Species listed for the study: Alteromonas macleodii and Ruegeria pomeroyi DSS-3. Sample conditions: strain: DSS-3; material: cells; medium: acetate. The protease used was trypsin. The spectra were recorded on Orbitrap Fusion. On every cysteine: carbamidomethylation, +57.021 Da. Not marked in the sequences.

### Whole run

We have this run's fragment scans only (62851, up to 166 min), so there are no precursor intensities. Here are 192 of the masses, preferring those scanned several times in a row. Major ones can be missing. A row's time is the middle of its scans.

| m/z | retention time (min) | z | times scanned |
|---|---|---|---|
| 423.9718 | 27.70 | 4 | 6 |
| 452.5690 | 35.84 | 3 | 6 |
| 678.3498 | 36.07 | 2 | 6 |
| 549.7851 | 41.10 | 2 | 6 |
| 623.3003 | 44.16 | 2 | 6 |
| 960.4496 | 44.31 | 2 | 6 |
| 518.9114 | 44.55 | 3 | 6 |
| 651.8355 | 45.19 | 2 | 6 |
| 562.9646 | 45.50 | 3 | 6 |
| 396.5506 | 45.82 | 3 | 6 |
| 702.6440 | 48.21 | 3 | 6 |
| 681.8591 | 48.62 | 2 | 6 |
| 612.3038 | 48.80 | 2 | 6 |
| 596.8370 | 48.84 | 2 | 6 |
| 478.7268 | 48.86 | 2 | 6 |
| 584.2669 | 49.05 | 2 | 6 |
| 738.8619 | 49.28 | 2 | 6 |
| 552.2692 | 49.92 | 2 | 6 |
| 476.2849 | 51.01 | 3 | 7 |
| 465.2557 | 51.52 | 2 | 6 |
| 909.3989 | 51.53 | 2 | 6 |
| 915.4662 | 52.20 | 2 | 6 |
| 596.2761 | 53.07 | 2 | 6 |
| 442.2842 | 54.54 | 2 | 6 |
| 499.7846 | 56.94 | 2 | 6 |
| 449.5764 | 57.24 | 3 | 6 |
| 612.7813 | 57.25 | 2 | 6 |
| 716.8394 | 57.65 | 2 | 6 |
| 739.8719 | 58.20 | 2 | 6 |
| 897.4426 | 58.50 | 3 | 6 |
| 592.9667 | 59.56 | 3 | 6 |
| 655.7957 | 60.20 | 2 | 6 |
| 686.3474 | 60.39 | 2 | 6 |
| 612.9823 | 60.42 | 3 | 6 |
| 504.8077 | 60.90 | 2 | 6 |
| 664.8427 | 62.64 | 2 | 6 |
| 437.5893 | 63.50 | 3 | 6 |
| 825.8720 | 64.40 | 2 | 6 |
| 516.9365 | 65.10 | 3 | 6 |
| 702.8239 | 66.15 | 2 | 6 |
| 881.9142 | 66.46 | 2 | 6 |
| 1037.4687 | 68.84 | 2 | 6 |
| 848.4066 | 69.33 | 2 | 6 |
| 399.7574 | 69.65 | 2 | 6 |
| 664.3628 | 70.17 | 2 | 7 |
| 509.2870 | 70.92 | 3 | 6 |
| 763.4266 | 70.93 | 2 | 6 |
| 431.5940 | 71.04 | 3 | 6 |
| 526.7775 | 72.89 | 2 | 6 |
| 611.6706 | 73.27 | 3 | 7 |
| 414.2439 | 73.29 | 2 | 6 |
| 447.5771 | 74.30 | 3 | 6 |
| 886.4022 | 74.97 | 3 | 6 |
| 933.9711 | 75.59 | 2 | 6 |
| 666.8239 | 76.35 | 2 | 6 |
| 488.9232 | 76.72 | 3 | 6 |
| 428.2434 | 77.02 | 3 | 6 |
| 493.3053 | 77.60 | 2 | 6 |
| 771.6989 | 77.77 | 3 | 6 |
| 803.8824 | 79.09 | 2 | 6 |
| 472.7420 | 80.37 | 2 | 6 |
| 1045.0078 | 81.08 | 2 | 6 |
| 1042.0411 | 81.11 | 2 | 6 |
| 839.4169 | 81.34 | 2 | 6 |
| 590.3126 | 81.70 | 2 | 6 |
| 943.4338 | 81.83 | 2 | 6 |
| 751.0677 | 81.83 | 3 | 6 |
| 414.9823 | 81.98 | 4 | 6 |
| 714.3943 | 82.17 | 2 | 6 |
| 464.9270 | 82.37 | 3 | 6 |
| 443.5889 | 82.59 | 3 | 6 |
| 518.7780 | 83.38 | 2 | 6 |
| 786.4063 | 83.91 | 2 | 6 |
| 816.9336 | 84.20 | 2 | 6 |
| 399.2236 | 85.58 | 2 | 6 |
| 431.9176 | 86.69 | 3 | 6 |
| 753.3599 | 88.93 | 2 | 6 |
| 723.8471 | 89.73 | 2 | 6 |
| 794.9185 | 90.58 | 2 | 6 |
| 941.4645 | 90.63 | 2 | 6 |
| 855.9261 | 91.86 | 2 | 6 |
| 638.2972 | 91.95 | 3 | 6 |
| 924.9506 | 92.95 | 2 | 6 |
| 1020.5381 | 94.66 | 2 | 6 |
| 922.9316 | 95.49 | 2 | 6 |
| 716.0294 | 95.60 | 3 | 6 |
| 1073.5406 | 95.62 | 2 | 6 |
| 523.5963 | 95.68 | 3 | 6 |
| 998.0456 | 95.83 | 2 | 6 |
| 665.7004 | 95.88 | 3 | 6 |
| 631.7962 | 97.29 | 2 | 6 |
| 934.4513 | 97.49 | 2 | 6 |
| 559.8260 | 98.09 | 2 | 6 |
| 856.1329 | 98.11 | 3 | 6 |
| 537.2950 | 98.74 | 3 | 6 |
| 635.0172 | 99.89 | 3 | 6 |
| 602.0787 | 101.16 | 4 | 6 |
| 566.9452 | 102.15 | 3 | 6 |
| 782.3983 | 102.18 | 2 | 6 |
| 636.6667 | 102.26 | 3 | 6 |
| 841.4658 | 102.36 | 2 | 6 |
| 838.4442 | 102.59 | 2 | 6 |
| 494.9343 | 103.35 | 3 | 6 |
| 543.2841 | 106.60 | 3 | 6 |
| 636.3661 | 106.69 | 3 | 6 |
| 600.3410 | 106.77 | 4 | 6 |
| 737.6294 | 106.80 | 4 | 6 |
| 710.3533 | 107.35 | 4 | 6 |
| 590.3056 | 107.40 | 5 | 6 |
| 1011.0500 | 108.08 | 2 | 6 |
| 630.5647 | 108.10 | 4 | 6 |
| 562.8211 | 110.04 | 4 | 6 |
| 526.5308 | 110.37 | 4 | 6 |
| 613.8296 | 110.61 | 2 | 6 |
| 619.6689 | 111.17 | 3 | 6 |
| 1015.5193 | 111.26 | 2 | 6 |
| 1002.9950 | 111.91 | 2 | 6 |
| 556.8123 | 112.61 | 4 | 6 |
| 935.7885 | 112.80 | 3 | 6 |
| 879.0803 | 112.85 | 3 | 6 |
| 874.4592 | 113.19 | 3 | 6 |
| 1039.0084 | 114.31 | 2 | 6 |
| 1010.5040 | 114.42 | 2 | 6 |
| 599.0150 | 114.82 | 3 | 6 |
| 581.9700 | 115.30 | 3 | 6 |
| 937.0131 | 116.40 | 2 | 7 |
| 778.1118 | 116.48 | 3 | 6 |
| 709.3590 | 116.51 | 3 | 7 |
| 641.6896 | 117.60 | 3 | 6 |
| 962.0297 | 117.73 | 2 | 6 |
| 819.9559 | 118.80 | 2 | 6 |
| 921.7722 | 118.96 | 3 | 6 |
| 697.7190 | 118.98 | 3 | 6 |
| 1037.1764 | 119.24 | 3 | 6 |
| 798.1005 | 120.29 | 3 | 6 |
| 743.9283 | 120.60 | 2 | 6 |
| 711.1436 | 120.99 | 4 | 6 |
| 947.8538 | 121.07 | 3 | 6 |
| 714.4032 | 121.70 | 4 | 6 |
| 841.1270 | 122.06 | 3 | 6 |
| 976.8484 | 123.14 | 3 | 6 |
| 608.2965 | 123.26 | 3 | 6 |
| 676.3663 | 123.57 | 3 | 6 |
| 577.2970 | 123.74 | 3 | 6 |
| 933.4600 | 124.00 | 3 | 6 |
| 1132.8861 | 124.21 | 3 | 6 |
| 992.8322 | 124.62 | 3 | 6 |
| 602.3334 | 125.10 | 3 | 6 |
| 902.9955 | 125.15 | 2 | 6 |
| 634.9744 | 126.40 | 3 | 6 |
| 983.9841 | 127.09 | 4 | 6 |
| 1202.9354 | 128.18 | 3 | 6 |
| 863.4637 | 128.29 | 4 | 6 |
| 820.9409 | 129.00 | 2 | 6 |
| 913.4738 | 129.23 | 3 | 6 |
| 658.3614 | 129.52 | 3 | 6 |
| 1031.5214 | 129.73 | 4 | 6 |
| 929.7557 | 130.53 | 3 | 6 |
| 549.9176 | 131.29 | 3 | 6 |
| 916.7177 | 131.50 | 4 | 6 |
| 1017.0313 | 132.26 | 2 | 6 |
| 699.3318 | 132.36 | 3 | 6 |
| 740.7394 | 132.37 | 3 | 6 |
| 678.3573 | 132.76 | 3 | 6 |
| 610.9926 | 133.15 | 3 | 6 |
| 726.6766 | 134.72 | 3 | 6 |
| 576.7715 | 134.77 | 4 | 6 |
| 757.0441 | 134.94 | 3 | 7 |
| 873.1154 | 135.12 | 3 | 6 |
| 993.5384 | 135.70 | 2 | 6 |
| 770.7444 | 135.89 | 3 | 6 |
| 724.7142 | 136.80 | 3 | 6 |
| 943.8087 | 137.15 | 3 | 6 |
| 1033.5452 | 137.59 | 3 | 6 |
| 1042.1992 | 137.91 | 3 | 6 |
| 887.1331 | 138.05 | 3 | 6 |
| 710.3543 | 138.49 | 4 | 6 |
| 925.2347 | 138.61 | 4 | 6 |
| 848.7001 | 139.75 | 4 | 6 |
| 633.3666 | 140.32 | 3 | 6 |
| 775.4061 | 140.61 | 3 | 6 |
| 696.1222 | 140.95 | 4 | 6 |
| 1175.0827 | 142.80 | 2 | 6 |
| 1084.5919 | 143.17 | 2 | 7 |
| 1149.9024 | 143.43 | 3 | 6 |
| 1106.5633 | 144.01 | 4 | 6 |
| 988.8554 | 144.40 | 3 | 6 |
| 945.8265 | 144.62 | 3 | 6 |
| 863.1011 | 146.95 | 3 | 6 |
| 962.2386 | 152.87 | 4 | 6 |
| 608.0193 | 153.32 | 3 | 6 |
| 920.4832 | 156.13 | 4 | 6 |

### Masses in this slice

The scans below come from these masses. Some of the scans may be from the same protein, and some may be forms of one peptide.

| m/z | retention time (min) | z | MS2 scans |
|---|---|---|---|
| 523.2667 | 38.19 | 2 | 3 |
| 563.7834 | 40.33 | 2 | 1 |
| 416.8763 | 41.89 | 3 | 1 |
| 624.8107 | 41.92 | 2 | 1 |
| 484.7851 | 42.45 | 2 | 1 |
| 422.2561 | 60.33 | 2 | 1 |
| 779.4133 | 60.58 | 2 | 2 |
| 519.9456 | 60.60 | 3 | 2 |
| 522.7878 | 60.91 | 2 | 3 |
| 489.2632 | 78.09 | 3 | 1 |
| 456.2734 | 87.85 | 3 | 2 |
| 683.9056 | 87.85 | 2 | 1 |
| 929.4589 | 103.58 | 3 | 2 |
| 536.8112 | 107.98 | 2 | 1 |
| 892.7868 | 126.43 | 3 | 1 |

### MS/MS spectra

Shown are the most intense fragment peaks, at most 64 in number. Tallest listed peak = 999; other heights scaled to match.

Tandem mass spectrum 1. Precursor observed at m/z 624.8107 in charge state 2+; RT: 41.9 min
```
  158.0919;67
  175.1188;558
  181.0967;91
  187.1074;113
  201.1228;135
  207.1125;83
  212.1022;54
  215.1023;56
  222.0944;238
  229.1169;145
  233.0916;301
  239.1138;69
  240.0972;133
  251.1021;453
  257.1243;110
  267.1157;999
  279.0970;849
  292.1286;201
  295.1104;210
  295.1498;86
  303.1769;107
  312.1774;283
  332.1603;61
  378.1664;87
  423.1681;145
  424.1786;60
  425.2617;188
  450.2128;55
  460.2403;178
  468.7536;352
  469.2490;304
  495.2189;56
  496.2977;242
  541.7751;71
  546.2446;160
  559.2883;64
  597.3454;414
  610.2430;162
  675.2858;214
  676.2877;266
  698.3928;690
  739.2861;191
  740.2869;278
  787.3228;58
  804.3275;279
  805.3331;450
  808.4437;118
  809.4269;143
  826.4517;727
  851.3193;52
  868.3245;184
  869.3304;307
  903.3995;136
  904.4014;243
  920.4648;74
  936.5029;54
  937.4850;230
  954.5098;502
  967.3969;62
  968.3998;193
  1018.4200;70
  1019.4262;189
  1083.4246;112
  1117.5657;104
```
Leading candidate: MYQQTTALHR
Match probability: 99%
Lower-ranked matches: none
Ions assigned:
158.09	y(1)-NH3
175.12	y(1)
257.12	internal QQ
267.12	a(2)
292.13	internal YQ
295.11	b(2)
295.15	y(2)-NH3
312.18	y(2)
423.17	b(3)
425.26	y(3)
468.75	y(8)-H2O 2+
469.25	y(8)-NH3 2+
496.30	y(4)
559.29	y(9) 2+
597.35	y(5)
698.39	y(6)
808.44	y(7)-H2O
809.43	y(7)-NH3
826.45	y(7)
936.50	y(8)-H2O
937.49	y(8)-NH3
954.51	y(8)
1117.57	y(9)
Further peaks fit a co-eluting peptide: YDVEECM[+15.9949]QR (2+), giving b(2) 279.10, y(2) 303.18, b(3) 378.17, y(3) 450.21, y(4) 610.24, y(5) 739.29, y(6) 868.32, y(7) 967.40

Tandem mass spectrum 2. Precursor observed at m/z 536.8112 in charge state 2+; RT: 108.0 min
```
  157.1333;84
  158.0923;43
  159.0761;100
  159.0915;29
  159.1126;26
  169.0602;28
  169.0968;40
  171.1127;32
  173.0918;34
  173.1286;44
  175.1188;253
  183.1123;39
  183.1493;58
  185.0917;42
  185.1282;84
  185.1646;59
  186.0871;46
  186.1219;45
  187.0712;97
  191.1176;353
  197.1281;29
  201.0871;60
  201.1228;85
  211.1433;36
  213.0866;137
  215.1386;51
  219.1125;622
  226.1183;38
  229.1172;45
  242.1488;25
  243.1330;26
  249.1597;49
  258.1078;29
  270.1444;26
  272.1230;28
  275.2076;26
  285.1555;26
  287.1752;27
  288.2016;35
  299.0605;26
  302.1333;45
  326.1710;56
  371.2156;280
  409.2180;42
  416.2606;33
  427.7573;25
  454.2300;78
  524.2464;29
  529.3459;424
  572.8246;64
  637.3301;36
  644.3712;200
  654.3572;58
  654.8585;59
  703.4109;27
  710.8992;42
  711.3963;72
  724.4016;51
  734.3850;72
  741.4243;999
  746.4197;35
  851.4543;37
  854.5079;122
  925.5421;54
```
Leading candidate: FALPDLQIR
Match probability: 99%
Lower-ranked matches: none
Ions assigned:
157.13	internal AL-CO
158.09	y(1)-NH3
175.12	y(1)
183.15	internal LP-CO
185.09	internal PD-CO
185.13	internal AL
191.12	a(2)
201.12	internal DL-CO
211.14	internal LP
213.09	internal PD
219.11	b(2)
229.12	internal DL
242.15	internal LQ
288.20	y(2)
326.17	internal LPD
371.22	y(6) 2+
416.26	y(3)
427.76	y(7) 2+
454.23	internal PDLQ
529.35	y(4)
644.37	y(5)
724.40	y(6)-NH3
741.42	y(6)
854.51	y(7)
925.54	y(8)

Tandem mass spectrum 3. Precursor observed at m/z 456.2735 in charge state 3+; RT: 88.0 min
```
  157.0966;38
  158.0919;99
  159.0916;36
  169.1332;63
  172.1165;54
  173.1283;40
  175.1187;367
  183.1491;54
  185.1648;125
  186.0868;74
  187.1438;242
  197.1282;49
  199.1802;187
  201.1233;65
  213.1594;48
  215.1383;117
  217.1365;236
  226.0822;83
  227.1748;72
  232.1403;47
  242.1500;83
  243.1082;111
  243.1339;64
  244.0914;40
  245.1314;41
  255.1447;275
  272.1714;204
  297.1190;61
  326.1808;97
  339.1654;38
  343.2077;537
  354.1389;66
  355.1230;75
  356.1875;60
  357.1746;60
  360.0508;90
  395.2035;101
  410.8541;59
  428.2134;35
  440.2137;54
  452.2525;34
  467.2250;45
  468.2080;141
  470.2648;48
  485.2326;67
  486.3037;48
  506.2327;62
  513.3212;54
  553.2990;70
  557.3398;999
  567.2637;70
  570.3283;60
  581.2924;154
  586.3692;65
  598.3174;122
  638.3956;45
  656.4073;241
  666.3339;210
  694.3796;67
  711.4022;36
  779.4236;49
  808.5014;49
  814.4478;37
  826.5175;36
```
Leading candidate: ILENAGLVTIAPR
Match probability: 99%
Lower-ranked matches: none
Ions assigned:
158.09	y(1)-NH3
173.13	internal VT-CO
175.12	y(1)
185.16	internal LV-CO
186.09	internal NA
187.14	internal TI-CO
197.13	internal TI-H2O
199.18	a(2)
201.12	internal VT
213.16	internal LV
215.14	internal TI
226.08	internal EN-H2O
227.17	b(2)
242.15	internal AGL
243.11	internal NAG
243.13	internal LE
244.09	internal EN
255.14	y(2)-NH3
272.17	y(2)
326.18	y(3)-NH3
339.17	internal LEN-H2O
343.21	y(3)
357.17	internal LEN
428.21	internal LENA
452.25	b(4)-H2O
470.26	b(4)
557.34	y(5)
581.29	b(6)-NH3
598.32	b(6)
638.40	y(6)-H2O
656.41	y(6)
694.38	b(7)-NH3
711.40	b(7)
808.50	y(8)-H2O
826.52	y(8)

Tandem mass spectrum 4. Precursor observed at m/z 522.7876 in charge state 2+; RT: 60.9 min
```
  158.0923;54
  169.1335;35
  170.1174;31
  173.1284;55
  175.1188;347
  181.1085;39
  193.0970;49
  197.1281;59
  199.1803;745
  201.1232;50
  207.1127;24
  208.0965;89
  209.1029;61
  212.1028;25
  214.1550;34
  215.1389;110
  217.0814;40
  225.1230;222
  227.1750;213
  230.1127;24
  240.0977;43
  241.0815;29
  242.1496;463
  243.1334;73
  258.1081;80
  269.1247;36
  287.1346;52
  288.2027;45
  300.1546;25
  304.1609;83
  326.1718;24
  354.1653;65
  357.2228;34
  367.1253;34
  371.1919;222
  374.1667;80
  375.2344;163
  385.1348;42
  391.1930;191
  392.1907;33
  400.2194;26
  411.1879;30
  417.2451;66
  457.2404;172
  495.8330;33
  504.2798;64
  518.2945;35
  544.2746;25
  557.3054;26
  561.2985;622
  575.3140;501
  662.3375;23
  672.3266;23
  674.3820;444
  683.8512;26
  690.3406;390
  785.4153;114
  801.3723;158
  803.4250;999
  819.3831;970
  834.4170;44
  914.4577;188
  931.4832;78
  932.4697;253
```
Leading candidate: LQEIGISER
Match probability: 99%
Lower-ranked matches: none
Ions assigned:
158.09	y(1)-NH3
173.13	internal IS-CO
175.12	y(1)
201.12	internal IS
214.16	a(2)
215.14	internal EI-CO
217.08	internal SE
225.12	b(2)-NH3
230.11	internal QE-CO
240.10	internal QE-H2O
242.15	b(2)
243.13	internal EI
258.11	internal QE
287.13	y(2)-NH3
300.15	internal EIG
304.16	y(2)
354.17	b(3)-NH3
371.19	b(3)
374.17	y(3)-NH3
391.19	y(3)
457.24	y(8)-H2O 2+
504.28	y(4)
544.27	y(5)-NH3
561.30	y(5)
674.38	y(6)
785.42	y(7)-H2O
803.43	y(7)
914.46	y(8)-NH3
931.48	y(8)
Further peaks fit a co-eluting peptide: LLEDGTLER (2+), giving b(2) 227.18, y(3) 417.25, y(4) 518.29, y(5) 575.31, y(6) 690.34, y(7) 819.38, y(8) 932.47

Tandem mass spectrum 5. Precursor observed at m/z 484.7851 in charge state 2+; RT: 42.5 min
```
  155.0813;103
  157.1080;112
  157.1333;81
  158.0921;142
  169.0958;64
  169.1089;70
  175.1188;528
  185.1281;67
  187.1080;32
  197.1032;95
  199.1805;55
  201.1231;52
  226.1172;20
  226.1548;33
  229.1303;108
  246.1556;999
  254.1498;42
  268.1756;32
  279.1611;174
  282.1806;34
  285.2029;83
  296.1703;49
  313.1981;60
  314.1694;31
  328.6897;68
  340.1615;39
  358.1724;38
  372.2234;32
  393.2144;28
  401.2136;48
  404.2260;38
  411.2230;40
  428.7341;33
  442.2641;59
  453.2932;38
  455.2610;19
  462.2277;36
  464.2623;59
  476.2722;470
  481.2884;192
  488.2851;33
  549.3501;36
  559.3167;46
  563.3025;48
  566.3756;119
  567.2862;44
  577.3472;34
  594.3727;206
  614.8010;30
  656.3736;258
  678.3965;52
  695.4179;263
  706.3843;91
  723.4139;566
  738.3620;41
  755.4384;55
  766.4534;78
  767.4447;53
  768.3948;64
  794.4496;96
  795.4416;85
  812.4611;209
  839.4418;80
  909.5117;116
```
Leading candidate: RGVPAIEAR
Match probability: 99%
Lower-ranked matches: none
Ions assigned:
157.11	y(1)-H2O
157.13	internal AI-CO
158.09	y(1)-NH3
169.10	internal PA
175.12	y(1)
185.13	internal AI
197.10	b(2)-NH3
229.13	y(2)-NH3
246.16	y(2)
254.15	internal GVP
282.18	internal PAI
285.20	a(3)
296.17	b(3)-NH3
313.20	b(3)
314.17	internal AIE
328.69	y(6) 2+
358.17	y(3)-NH3
411.22	internal PAIE
453.29	a(5)
464.26	b(5)-NH3
476.27	parent-NH3 2+
481.29	b(5)
488.29	y(4)
559.32	y(5)
566.38	a(6)
577.35	b(6)-NH3
594.37	b(6)
656.37	y(6)
695.42	a(7)
706.38	b(7)-NH3
723.41	b(7)
755.44	y(7)
766.45	a(8)
794.45	b(8)
795.44	y(8)-NH3
812.46	y(8)

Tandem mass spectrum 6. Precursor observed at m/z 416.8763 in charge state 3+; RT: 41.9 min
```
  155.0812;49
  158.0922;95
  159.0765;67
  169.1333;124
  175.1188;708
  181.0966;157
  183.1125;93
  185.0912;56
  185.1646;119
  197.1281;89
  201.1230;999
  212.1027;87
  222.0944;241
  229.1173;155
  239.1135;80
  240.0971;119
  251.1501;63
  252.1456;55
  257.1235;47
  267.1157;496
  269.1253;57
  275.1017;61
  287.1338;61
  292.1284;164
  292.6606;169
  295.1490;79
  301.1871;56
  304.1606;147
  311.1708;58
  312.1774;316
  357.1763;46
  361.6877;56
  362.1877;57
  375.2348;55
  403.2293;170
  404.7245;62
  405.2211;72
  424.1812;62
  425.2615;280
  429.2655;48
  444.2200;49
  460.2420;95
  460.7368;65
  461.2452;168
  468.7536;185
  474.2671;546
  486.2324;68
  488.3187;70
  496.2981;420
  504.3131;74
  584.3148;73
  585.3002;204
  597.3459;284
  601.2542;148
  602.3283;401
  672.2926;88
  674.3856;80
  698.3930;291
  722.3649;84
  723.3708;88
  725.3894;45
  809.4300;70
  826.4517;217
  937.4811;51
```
The same neutral mass as scan 1, at another charge and at about the same time. Shared peaks include that scan's y(1), y(2), y(3), y(4), y(5), y(6) and y(7).
Leading candidate: MYQQTTALHR
Match probability: 99%
Lower-ranked matches: none
Ions assigned:
158.09	y(1)-NH3
175.12	y(1)
267.12	a(2)
295.15	y(2)-NH3
312.18	y(2)
404.72	y(7)-H2O 2+
425.26	y(3)
468.75	y(8)-H2O 2+
496.30	y(4)
597.35	y(5)
698.39	y(6)
809.43	y(7)-NH3
826.45	y(7)
937.48	y(8)-NH3
Further peaks fit a co-eluting peptide: DLQAVER (2+), giving b(2) 229.12, y(2) 304.16, b(3) 357.18, y(3) 403.23, y(4) 474.27, y(5) 602.33

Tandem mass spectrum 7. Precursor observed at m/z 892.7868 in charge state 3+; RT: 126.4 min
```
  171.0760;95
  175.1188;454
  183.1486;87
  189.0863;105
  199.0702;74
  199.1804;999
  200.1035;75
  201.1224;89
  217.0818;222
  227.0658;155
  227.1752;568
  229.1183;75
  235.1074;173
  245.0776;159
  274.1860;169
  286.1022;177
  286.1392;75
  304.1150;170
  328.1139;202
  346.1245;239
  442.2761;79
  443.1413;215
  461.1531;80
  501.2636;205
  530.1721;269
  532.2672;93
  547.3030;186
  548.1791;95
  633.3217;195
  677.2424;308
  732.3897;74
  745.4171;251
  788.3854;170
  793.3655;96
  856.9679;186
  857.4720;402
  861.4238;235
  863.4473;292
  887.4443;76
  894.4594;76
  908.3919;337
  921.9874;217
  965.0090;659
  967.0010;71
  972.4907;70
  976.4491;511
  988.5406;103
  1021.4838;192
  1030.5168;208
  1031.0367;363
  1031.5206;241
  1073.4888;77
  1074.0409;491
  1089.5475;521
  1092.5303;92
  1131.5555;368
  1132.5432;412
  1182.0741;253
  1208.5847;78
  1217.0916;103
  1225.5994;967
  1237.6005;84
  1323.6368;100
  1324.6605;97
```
Leading candidate: LLSTDSMSEAQALAERLDLLNTER
Match probability: 90%
Lower-ranked matches: none
Ions assigned:
175.12	y(1)
199.18	a(2)
227.18	b(2)
286.10	internal STD-H2O
304.12	internal STD
745.42	y(6)
788.39	y(21) 3+
856.97	y(15) 2+
965.01	y(17) 2+
1030.52	y(18) 2+
1074.04	y(19) 2+
1131.56	y(20) 2+
1182.07	y(21) 2+
1217.09	y(22)-NH3 2+
1225.60	y(22) 2+

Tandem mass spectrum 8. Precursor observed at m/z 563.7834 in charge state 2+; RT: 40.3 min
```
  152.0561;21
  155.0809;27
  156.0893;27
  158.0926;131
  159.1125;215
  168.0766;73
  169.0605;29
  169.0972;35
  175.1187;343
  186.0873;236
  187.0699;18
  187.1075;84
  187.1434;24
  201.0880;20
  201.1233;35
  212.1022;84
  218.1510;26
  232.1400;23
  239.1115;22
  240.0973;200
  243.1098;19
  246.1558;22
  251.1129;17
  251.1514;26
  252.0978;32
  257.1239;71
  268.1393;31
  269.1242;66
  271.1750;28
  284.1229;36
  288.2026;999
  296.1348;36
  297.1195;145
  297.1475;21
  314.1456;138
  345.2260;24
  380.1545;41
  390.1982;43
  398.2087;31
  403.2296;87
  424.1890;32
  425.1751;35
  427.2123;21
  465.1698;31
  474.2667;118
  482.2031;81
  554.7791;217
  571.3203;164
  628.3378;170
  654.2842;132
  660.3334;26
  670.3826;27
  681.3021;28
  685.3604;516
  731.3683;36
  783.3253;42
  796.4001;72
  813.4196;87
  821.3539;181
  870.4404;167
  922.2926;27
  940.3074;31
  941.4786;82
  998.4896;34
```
Leading candidate: QGAGQGGPADLR
Match probability: 99%
Lower-ranked matches: none
Ions assigned:
155.08	internal GP
158.09	a(2)
168.08	b(2)-H2O
169.06	b(2)-NH3
169.10	internal PA
175.12	y(1)
186.09	b(2)
187.07	internal AD
212.10	internal GGP
239.11	b(3)-H2O
240.10	b(3)-NH3
243.11	internal GQG
257.12	b(3)
271.18	y(2)-NH3
284.12	internal PAD
288.20	y(2)
296.13	b(4)-H2O
297.12	b(4)-NH3
314.15	b(4)
398.21	y(8)-H2O 2+
403.23	y(3)
424.19	b(5)-H2O
425.18	b(5)-NH3
427.21	y(9)-NH3 2+
474.27	y(4)
482.20	b(6)-NH3
554.78	parent-H2O 2+
571.32	y(5)
628.34	y(6)
685.36	y(7)
796.40	y(8)-NH3
813.42	y(8)
821.35	b(10)-H2O
870.44	y(9)
941.48	y(10)

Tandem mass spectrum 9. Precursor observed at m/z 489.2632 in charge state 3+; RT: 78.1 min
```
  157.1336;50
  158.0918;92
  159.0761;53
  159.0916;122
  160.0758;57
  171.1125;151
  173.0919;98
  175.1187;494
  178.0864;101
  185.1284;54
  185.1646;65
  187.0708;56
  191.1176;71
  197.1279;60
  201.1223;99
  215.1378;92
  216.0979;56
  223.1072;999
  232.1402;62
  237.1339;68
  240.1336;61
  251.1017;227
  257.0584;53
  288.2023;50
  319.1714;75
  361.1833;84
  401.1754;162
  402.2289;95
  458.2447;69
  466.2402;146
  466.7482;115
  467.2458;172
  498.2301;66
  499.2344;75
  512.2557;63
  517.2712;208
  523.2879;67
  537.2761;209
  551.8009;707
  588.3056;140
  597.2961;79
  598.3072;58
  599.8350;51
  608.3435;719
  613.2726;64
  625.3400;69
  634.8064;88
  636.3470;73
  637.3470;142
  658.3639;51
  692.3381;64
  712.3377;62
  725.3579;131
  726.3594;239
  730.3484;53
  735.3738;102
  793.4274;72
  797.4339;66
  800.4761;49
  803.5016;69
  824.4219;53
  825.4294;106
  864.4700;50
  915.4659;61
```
Leading candidate: SYLGIEQSLSGRR
Match probability: 99%
Lower-ranked matches: none
Ions assigned:
158.09	y(1)-NH3
171.11	internal LG
175.12	y(1)
201.12	internal SL
216.10	internal QS
223.11	a(2)
251.10	b(2)
402.23	y(7) 2+
458.24	y(4)-NH3
466.75	y(8) 2+
523.29	y(9) 2+
551.80	y(10) 2+
599.84	y(11)-NH3 2+
608.34	y(11) 2+
658.36	y(6)-NH3
915.47	y(8)-NH3

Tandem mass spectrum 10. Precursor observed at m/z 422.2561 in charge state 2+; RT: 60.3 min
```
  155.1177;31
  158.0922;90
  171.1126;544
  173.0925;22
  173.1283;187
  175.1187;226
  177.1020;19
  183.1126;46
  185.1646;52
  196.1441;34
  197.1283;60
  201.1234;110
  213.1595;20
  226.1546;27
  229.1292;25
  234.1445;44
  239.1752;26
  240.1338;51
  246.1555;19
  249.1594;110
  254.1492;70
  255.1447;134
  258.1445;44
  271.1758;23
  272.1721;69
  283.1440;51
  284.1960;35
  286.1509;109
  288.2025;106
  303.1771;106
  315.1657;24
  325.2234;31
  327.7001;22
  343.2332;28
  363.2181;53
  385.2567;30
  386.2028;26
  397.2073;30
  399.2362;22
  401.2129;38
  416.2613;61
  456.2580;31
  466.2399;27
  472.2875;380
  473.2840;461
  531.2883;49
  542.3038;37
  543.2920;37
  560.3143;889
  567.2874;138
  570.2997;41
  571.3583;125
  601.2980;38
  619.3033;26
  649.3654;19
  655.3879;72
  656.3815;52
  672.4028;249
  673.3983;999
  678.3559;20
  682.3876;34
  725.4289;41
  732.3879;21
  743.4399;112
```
Leading candidate: AVLSGLGAR
Match probability: 99%
Lower-ranked matches: none
Ions assigned:
158.09	y(1)-NH3
171.11	b(2)
173.13	internal LS-CO
175.12	y(1)
183.11	internal LS-H2O
185.16	internal VL-CO
201.12	internal LS
213.16	internal VL
229.13	y(2)-NH3
240.13	internal LSG-H2O
246.16	y(2)
258.14	internal LSG
284.20	b(3)
286.15	y(3)-NH3
303.18	y(3)
315.17	internal SGLG
399.24	y(4)-NH3
416.26	y(4)
456.26	y(5)-NH3
473.28	y(5)
542.30	y(6)-H2O
543.29	y(6)-NH3
560.31	y(6)
655.39	y(7)-H2O
673.40	y(7)

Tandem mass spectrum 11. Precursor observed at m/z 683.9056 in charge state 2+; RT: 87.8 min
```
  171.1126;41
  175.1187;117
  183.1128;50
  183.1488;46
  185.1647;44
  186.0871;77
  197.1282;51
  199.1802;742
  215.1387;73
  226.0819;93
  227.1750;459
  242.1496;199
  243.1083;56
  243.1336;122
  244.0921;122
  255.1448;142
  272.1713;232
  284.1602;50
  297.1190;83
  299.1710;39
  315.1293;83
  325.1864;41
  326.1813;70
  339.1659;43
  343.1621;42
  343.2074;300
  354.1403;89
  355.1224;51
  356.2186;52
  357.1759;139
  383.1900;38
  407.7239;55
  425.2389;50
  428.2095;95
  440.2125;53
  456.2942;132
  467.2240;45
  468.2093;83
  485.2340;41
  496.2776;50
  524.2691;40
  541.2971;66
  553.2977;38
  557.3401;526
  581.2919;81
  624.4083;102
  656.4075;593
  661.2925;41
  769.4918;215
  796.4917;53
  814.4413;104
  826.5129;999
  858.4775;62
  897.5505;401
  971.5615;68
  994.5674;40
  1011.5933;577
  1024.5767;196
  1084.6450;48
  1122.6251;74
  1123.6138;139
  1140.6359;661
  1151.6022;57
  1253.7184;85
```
The same neutral mass as scan 3, in a different charge state and at about the same time. The peaks in common include scan 3's b(2), y(1), y(2), y(3), y(5), y(6) and y(8).
Leading candidate: ILENAGLVTIAPR
Match probability: 99%
Lower-ranked matches: none
Ions assigned:
175.12	y(1)
186.09	internal NA
197.13	internal TI-H2O
199.18	a(2)
215.14	internal TI
226.08	internal EN-H2O
227.18	b(2)
243.11	internal NAG
243.13	internal LE
244.09	internal EN
255.14	y(2)-NH3
272.17	y(2)
297.12	internal ENA-H2O
315.13	internal ENA
326.18	y(3)-NH3
343.21	y(3)
356.22	b(3)
456.29	y(4)
524.27	b(5)-NH3
541.30	b(5)
557.34	y(5)
581.29	b(6)-NH3
656.41	y(6)
769.49	y(7)
826.51	y(8)
897.55	y(9)
994.57	y(10)-NH3
1011.59	y(10)
1122.63	y(11)-H2O
1123.61	y(11)-NH3
1140.64	y(11)
1253.72	y(12)
Further peaks fit a co-eluting peptide: IGADVITAPPAVIK (2+), giving b(2) 171.11, b(3) 242.15, b(4) 357.18, y(6) 624.41, y(8) 796.49

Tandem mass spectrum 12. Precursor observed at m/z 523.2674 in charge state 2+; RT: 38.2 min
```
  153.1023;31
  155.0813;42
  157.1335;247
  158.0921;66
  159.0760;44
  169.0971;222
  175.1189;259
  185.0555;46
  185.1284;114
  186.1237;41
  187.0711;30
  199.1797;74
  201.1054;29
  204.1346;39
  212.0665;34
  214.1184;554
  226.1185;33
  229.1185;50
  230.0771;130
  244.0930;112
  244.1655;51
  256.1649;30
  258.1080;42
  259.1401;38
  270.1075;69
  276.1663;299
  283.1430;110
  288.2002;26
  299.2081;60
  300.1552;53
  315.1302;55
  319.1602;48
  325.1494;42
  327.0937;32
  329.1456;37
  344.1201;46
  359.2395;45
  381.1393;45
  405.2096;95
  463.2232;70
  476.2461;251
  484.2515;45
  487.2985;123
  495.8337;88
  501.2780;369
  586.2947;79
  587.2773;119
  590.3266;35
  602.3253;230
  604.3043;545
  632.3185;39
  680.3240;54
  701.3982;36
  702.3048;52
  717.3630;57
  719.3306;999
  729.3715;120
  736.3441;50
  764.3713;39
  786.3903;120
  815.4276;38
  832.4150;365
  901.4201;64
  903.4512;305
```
Leading candidate: AAALDQAETR
Match probability: 99%
Lower-ranked matches: none
Ions assigned:
157.13	internal AL-CO
158.09	y(1)-NH3
175.12	y(1)
185.13	internal AL
186.12	a(3)
214.12	b(3)
229.12	internal LD
244.09	internal DQ
256.16	internal AAL
259.14	y(2)-NH3
276.17	y(2)
300.16	internal ALD
315.13	internal DQA
329.15	internal QAE
405.21	y(3)
476.25	y(4)
586.29	y(5)-H2O
587.28	y(5)-NH3
604.30	y(5)
702.30	y(6)-NH3
719.33	y(6)
832.42	y(7)
903.45	y(8)

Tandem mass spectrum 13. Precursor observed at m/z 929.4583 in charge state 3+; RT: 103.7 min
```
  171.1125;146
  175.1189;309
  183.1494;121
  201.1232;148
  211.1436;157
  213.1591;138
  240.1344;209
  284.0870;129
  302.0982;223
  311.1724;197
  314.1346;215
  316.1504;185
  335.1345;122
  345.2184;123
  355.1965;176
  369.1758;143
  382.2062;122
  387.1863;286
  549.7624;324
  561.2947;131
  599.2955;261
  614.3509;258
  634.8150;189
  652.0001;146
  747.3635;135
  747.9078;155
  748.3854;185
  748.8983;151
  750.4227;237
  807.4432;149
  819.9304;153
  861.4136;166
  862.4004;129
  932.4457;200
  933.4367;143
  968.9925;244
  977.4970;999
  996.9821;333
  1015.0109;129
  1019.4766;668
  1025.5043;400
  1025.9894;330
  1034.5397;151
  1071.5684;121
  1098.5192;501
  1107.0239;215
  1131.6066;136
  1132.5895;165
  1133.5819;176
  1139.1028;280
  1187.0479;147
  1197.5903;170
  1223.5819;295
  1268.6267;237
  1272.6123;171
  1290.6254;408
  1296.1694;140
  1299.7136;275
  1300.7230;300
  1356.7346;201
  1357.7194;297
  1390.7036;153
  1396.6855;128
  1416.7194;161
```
Leading candidate: unassigned
Part of the spectrum fits: AASRPVNDSAEVAQVGTISANGESEIGR (3+), giving y(1) 175.12, y(7) 747.36, y(9) 932.45, y(10) 1019.48, b(11) 1098.52, b(12) 1197.59, b(13) 1268.63, y(13) 1290.63, b(14) 1396.69

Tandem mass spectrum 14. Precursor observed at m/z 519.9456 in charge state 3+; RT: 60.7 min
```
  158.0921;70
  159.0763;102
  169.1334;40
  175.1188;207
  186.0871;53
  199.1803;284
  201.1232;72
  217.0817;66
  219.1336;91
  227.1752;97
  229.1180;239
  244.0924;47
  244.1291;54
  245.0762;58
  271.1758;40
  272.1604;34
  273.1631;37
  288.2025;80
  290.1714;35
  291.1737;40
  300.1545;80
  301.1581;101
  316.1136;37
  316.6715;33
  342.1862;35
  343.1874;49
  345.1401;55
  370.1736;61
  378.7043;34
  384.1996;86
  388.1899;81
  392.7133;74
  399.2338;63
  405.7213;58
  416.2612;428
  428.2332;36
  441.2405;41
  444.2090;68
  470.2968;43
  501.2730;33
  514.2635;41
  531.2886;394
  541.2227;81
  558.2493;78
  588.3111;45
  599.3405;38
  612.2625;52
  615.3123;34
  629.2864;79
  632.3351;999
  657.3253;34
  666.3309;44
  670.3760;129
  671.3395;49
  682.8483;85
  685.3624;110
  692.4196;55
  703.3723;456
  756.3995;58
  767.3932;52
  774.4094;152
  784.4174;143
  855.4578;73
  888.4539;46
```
Leading candidate: LLKDEANAATDQIR
Match probability: 99%
Lower-ranked matches: none
Ions assigned:
158.09	y(1)-NH3
169.13	b(3)-H2O 2+
175.12	y(1)
186.09	internal AN
199.18	a(2)
217.08	internal TD
227.18	b(2)
244.09	internal DQ
244.13	internal KD
245.08	internal DE
271.18	y(2)-NH3
288.20	y(2)
316.11	internal DEA
316.67	y(5) 2+
343.19	y(6)-H2O 2+
345.14	internal TDQ
378.70	y(7)-H2O 2+
384.20	b(7)-NH3 2+
392.71	b(7) 2+
399.23	y(3)-NH3
416.26	y(3)
428.23	b(8) 2+
444.21	internal KDEA
470.30	b(4)
531.29	y(4)
599.34	b(5)
615.31	y(5)-NH3
632.34	y(5)
657.33	y(12)-H2O 2+
666.33	y(12) 2+
670.38	b(6)
685.36	y(6)-H2O
703.37	y(6)
756.40	y(7)-H2O
767.39	b(7)-NH3
774.41	y(7)
784.42	b(7)
855.46	b(8)
888.45	y(8)

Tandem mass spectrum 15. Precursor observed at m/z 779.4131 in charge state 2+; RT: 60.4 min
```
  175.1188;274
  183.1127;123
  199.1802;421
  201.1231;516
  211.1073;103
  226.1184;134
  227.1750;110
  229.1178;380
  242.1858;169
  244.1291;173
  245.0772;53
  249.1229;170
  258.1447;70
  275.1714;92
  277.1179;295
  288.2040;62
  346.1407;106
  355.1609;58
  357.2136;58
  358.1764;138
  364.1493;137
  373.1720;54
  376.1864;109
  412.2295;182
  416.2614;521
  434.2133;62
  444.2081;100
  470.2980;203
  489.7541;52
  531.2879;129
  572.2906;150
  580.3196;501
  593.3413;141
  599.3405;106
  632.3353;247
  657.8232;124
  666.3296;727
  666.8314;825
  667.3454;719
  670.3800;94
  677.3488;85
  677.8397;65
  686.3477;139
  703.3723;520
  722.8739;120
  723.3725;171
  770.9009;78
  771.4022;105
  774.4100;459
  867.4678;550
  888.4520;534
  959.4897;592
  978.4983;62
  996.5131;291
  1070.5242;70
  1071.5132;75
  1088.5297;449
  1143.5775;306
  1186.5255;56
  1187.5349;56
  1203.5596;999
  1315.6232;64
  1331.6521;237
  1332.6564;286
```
Same neutral mass as scan 14, in a different charge state and at about the same time. Shared peaks include scan 14's y(2), y(3), y(4), y(5), y(6), y(7), y(8) and y(12) 2+.
Leading candidate: LLKDEANAATDQIR
Match probability: 99%
Lower-ranked matches: none
Ions assigned:
175.12	y(1)
199.18	a(2)
227.18	b(2)
242.19	internal LK
244.13	internal KD
245.08	internal DE
288.20	y(2)
355.16	internal KDE-H2O
357.21	internal LKD
373.17	internal KDE
416.26	y(3)
444.21	internal KDEA
470.30	b(4)
531.29	y(4)
599.34	b(5)
632.34	y(5)
657.82	y(12)-NH3 2+
666.33	y(12) 2+
666.83	y(12) 2+ iso1
670.38	b(6)
686.35	y(6)-NH3
703.37	y(6)
722.87	y(13) 2+
723.37	y(13) 2+ iso1
770.90	parent-NH3 2+
771.40	parent-NH3 2+ iso1
774.41	y(7)
888.45	y(8)
959.49	y(9)
1070.52	y(10)-H2O
1071.51	y(10)-NH3
1088.53	y(10)
1186.53	y(11)-NH3
1187.53	y(11)-NH3 iso1
1203.56	y(11)
1331.65	y(12)
1332.66	y(12) iso1

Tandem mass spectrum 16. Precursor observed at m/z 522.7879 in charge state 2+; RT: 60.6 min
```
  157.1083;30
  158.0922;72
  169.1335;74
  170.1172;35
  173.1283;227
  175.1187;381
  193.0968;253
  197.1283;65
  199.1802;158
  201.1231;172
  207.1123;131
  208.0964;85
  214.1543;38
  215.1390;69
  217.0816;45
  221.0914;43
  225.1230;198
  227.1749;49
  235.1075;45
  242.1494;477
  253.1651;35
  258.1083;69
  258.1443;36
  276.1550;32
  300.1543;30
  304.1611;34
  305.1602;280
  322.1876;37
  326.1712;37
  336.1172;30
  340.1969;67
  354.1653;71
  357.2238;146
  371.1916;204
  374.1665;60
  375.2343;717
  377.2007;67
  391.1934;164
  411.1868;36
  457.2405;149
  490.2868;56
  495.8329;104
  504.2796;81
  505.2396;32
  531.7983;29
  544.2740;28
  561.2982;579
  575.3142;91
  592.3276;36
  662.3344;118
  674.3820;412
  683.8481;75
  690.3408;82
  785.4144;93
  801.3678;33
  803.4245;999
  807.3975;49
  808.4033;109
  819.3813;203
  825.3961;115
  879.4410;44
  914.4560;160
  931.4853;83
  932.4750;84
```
The same precursor as scan 4 and at about the same time. Shared peaks include that scan's y(1), y(2), y(3), y(4), y(5), y(6), y(7) and y(8).
Leading candidate: LQEIGISER
Match probability: 99%
Lower-ranked matches: none
Ions assigned:
157.11	y(1)-H2O
158.09	y(1)-NH3
173.13	internal IS-CO
175.12	y(1)
201.12	internal IS
214.15	a(2)
217.08	internal SE
225.12	b(2)-NH3
242.15	b(2)
258.11	internal QE
258.14	internal GIS
300.15	internal EIG
304.16	y(2)
354.17	b(3)-NH3
371.19	b(3)
374.17	y(3)-NH3
391.19	y(3)
457.24	y(8)-H2O 2+
504.28	y(4)
544.27	y(5)-NH3
561.30	y(5)
674.38	y(6)
785.41	y(7)-H2O
803.42	y(7)
914.46	y(8)-NH3
931.49	y(8)

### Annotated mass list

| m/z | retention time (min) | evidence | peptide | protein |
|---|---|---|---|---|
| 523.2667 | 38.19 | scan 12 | AAALDQAETR | recJ |
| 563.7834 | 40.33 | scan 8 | QGAGQGGPADLR | recJ |
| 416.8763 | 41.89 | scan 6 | MYQQTTALHR | Transcriptional regulator, GntR family (Q5LQE7) |
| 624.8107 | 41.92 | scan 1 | MYQQTTALHR | Transcriptional regulator, GntR family (Q5LQE7) |
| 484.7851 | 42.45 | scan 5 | RGVPAIEAR | recJ |
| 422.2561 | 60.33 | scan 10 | AVLSGLGAR | Transcriptional regulator, GntR family (Q5LQE7) |
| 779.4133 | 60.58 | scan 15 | LLKDEANAATDQIR | Transcriptional regulator, GntR family (Q5LQE7) |
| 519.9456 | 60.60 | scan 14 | LLKDEANAATDQIR | Transcriptional regulator, GntR family (Q5LQE7) |
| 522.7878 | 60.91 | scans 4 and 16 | LQEIGISER | Transcriptional regulator, GntR family (Q5LQE7) |
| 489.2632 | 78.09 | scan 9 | SYLGIEQSLSGRR | recJ |
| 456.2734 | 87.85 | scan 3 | ILENAGLVTIAPR | Transcriptional regulator, GntR family (Q5LQE7) |
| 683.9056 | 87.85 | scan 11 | ILENAGLVTIAPR | Transcriptional regulator, GntR family (Q5LQE7) |
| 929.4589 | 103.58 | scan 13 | unknown | - |
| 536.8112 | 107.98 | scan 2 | FALPDLQIR | recJ |
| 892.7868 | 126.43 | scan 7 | LLSTDSMSEAQALAERLDLLNTER | recJ |

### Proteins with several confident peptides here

- Scans 1, 3, 4, 6, 10, 11, 14, 15 and 16: 5 peptides of Transcriptional regulator, GntR family (SPO2543, Q5LQE7). These scans cover residues 1-10, 52-60, 74-86, 107-115 and 236-249 of its 249 residues.
- Scans 2, 5, 7, 8, 9 and 12: 6 peptides of Single-stranded-DNA-specific exonuclease RecJ (recJ, A0A850LJE5). These scans cover residues 2-14, 46-54, 311-334, 343-352, 454-465 and 498-506 of its 579 residues.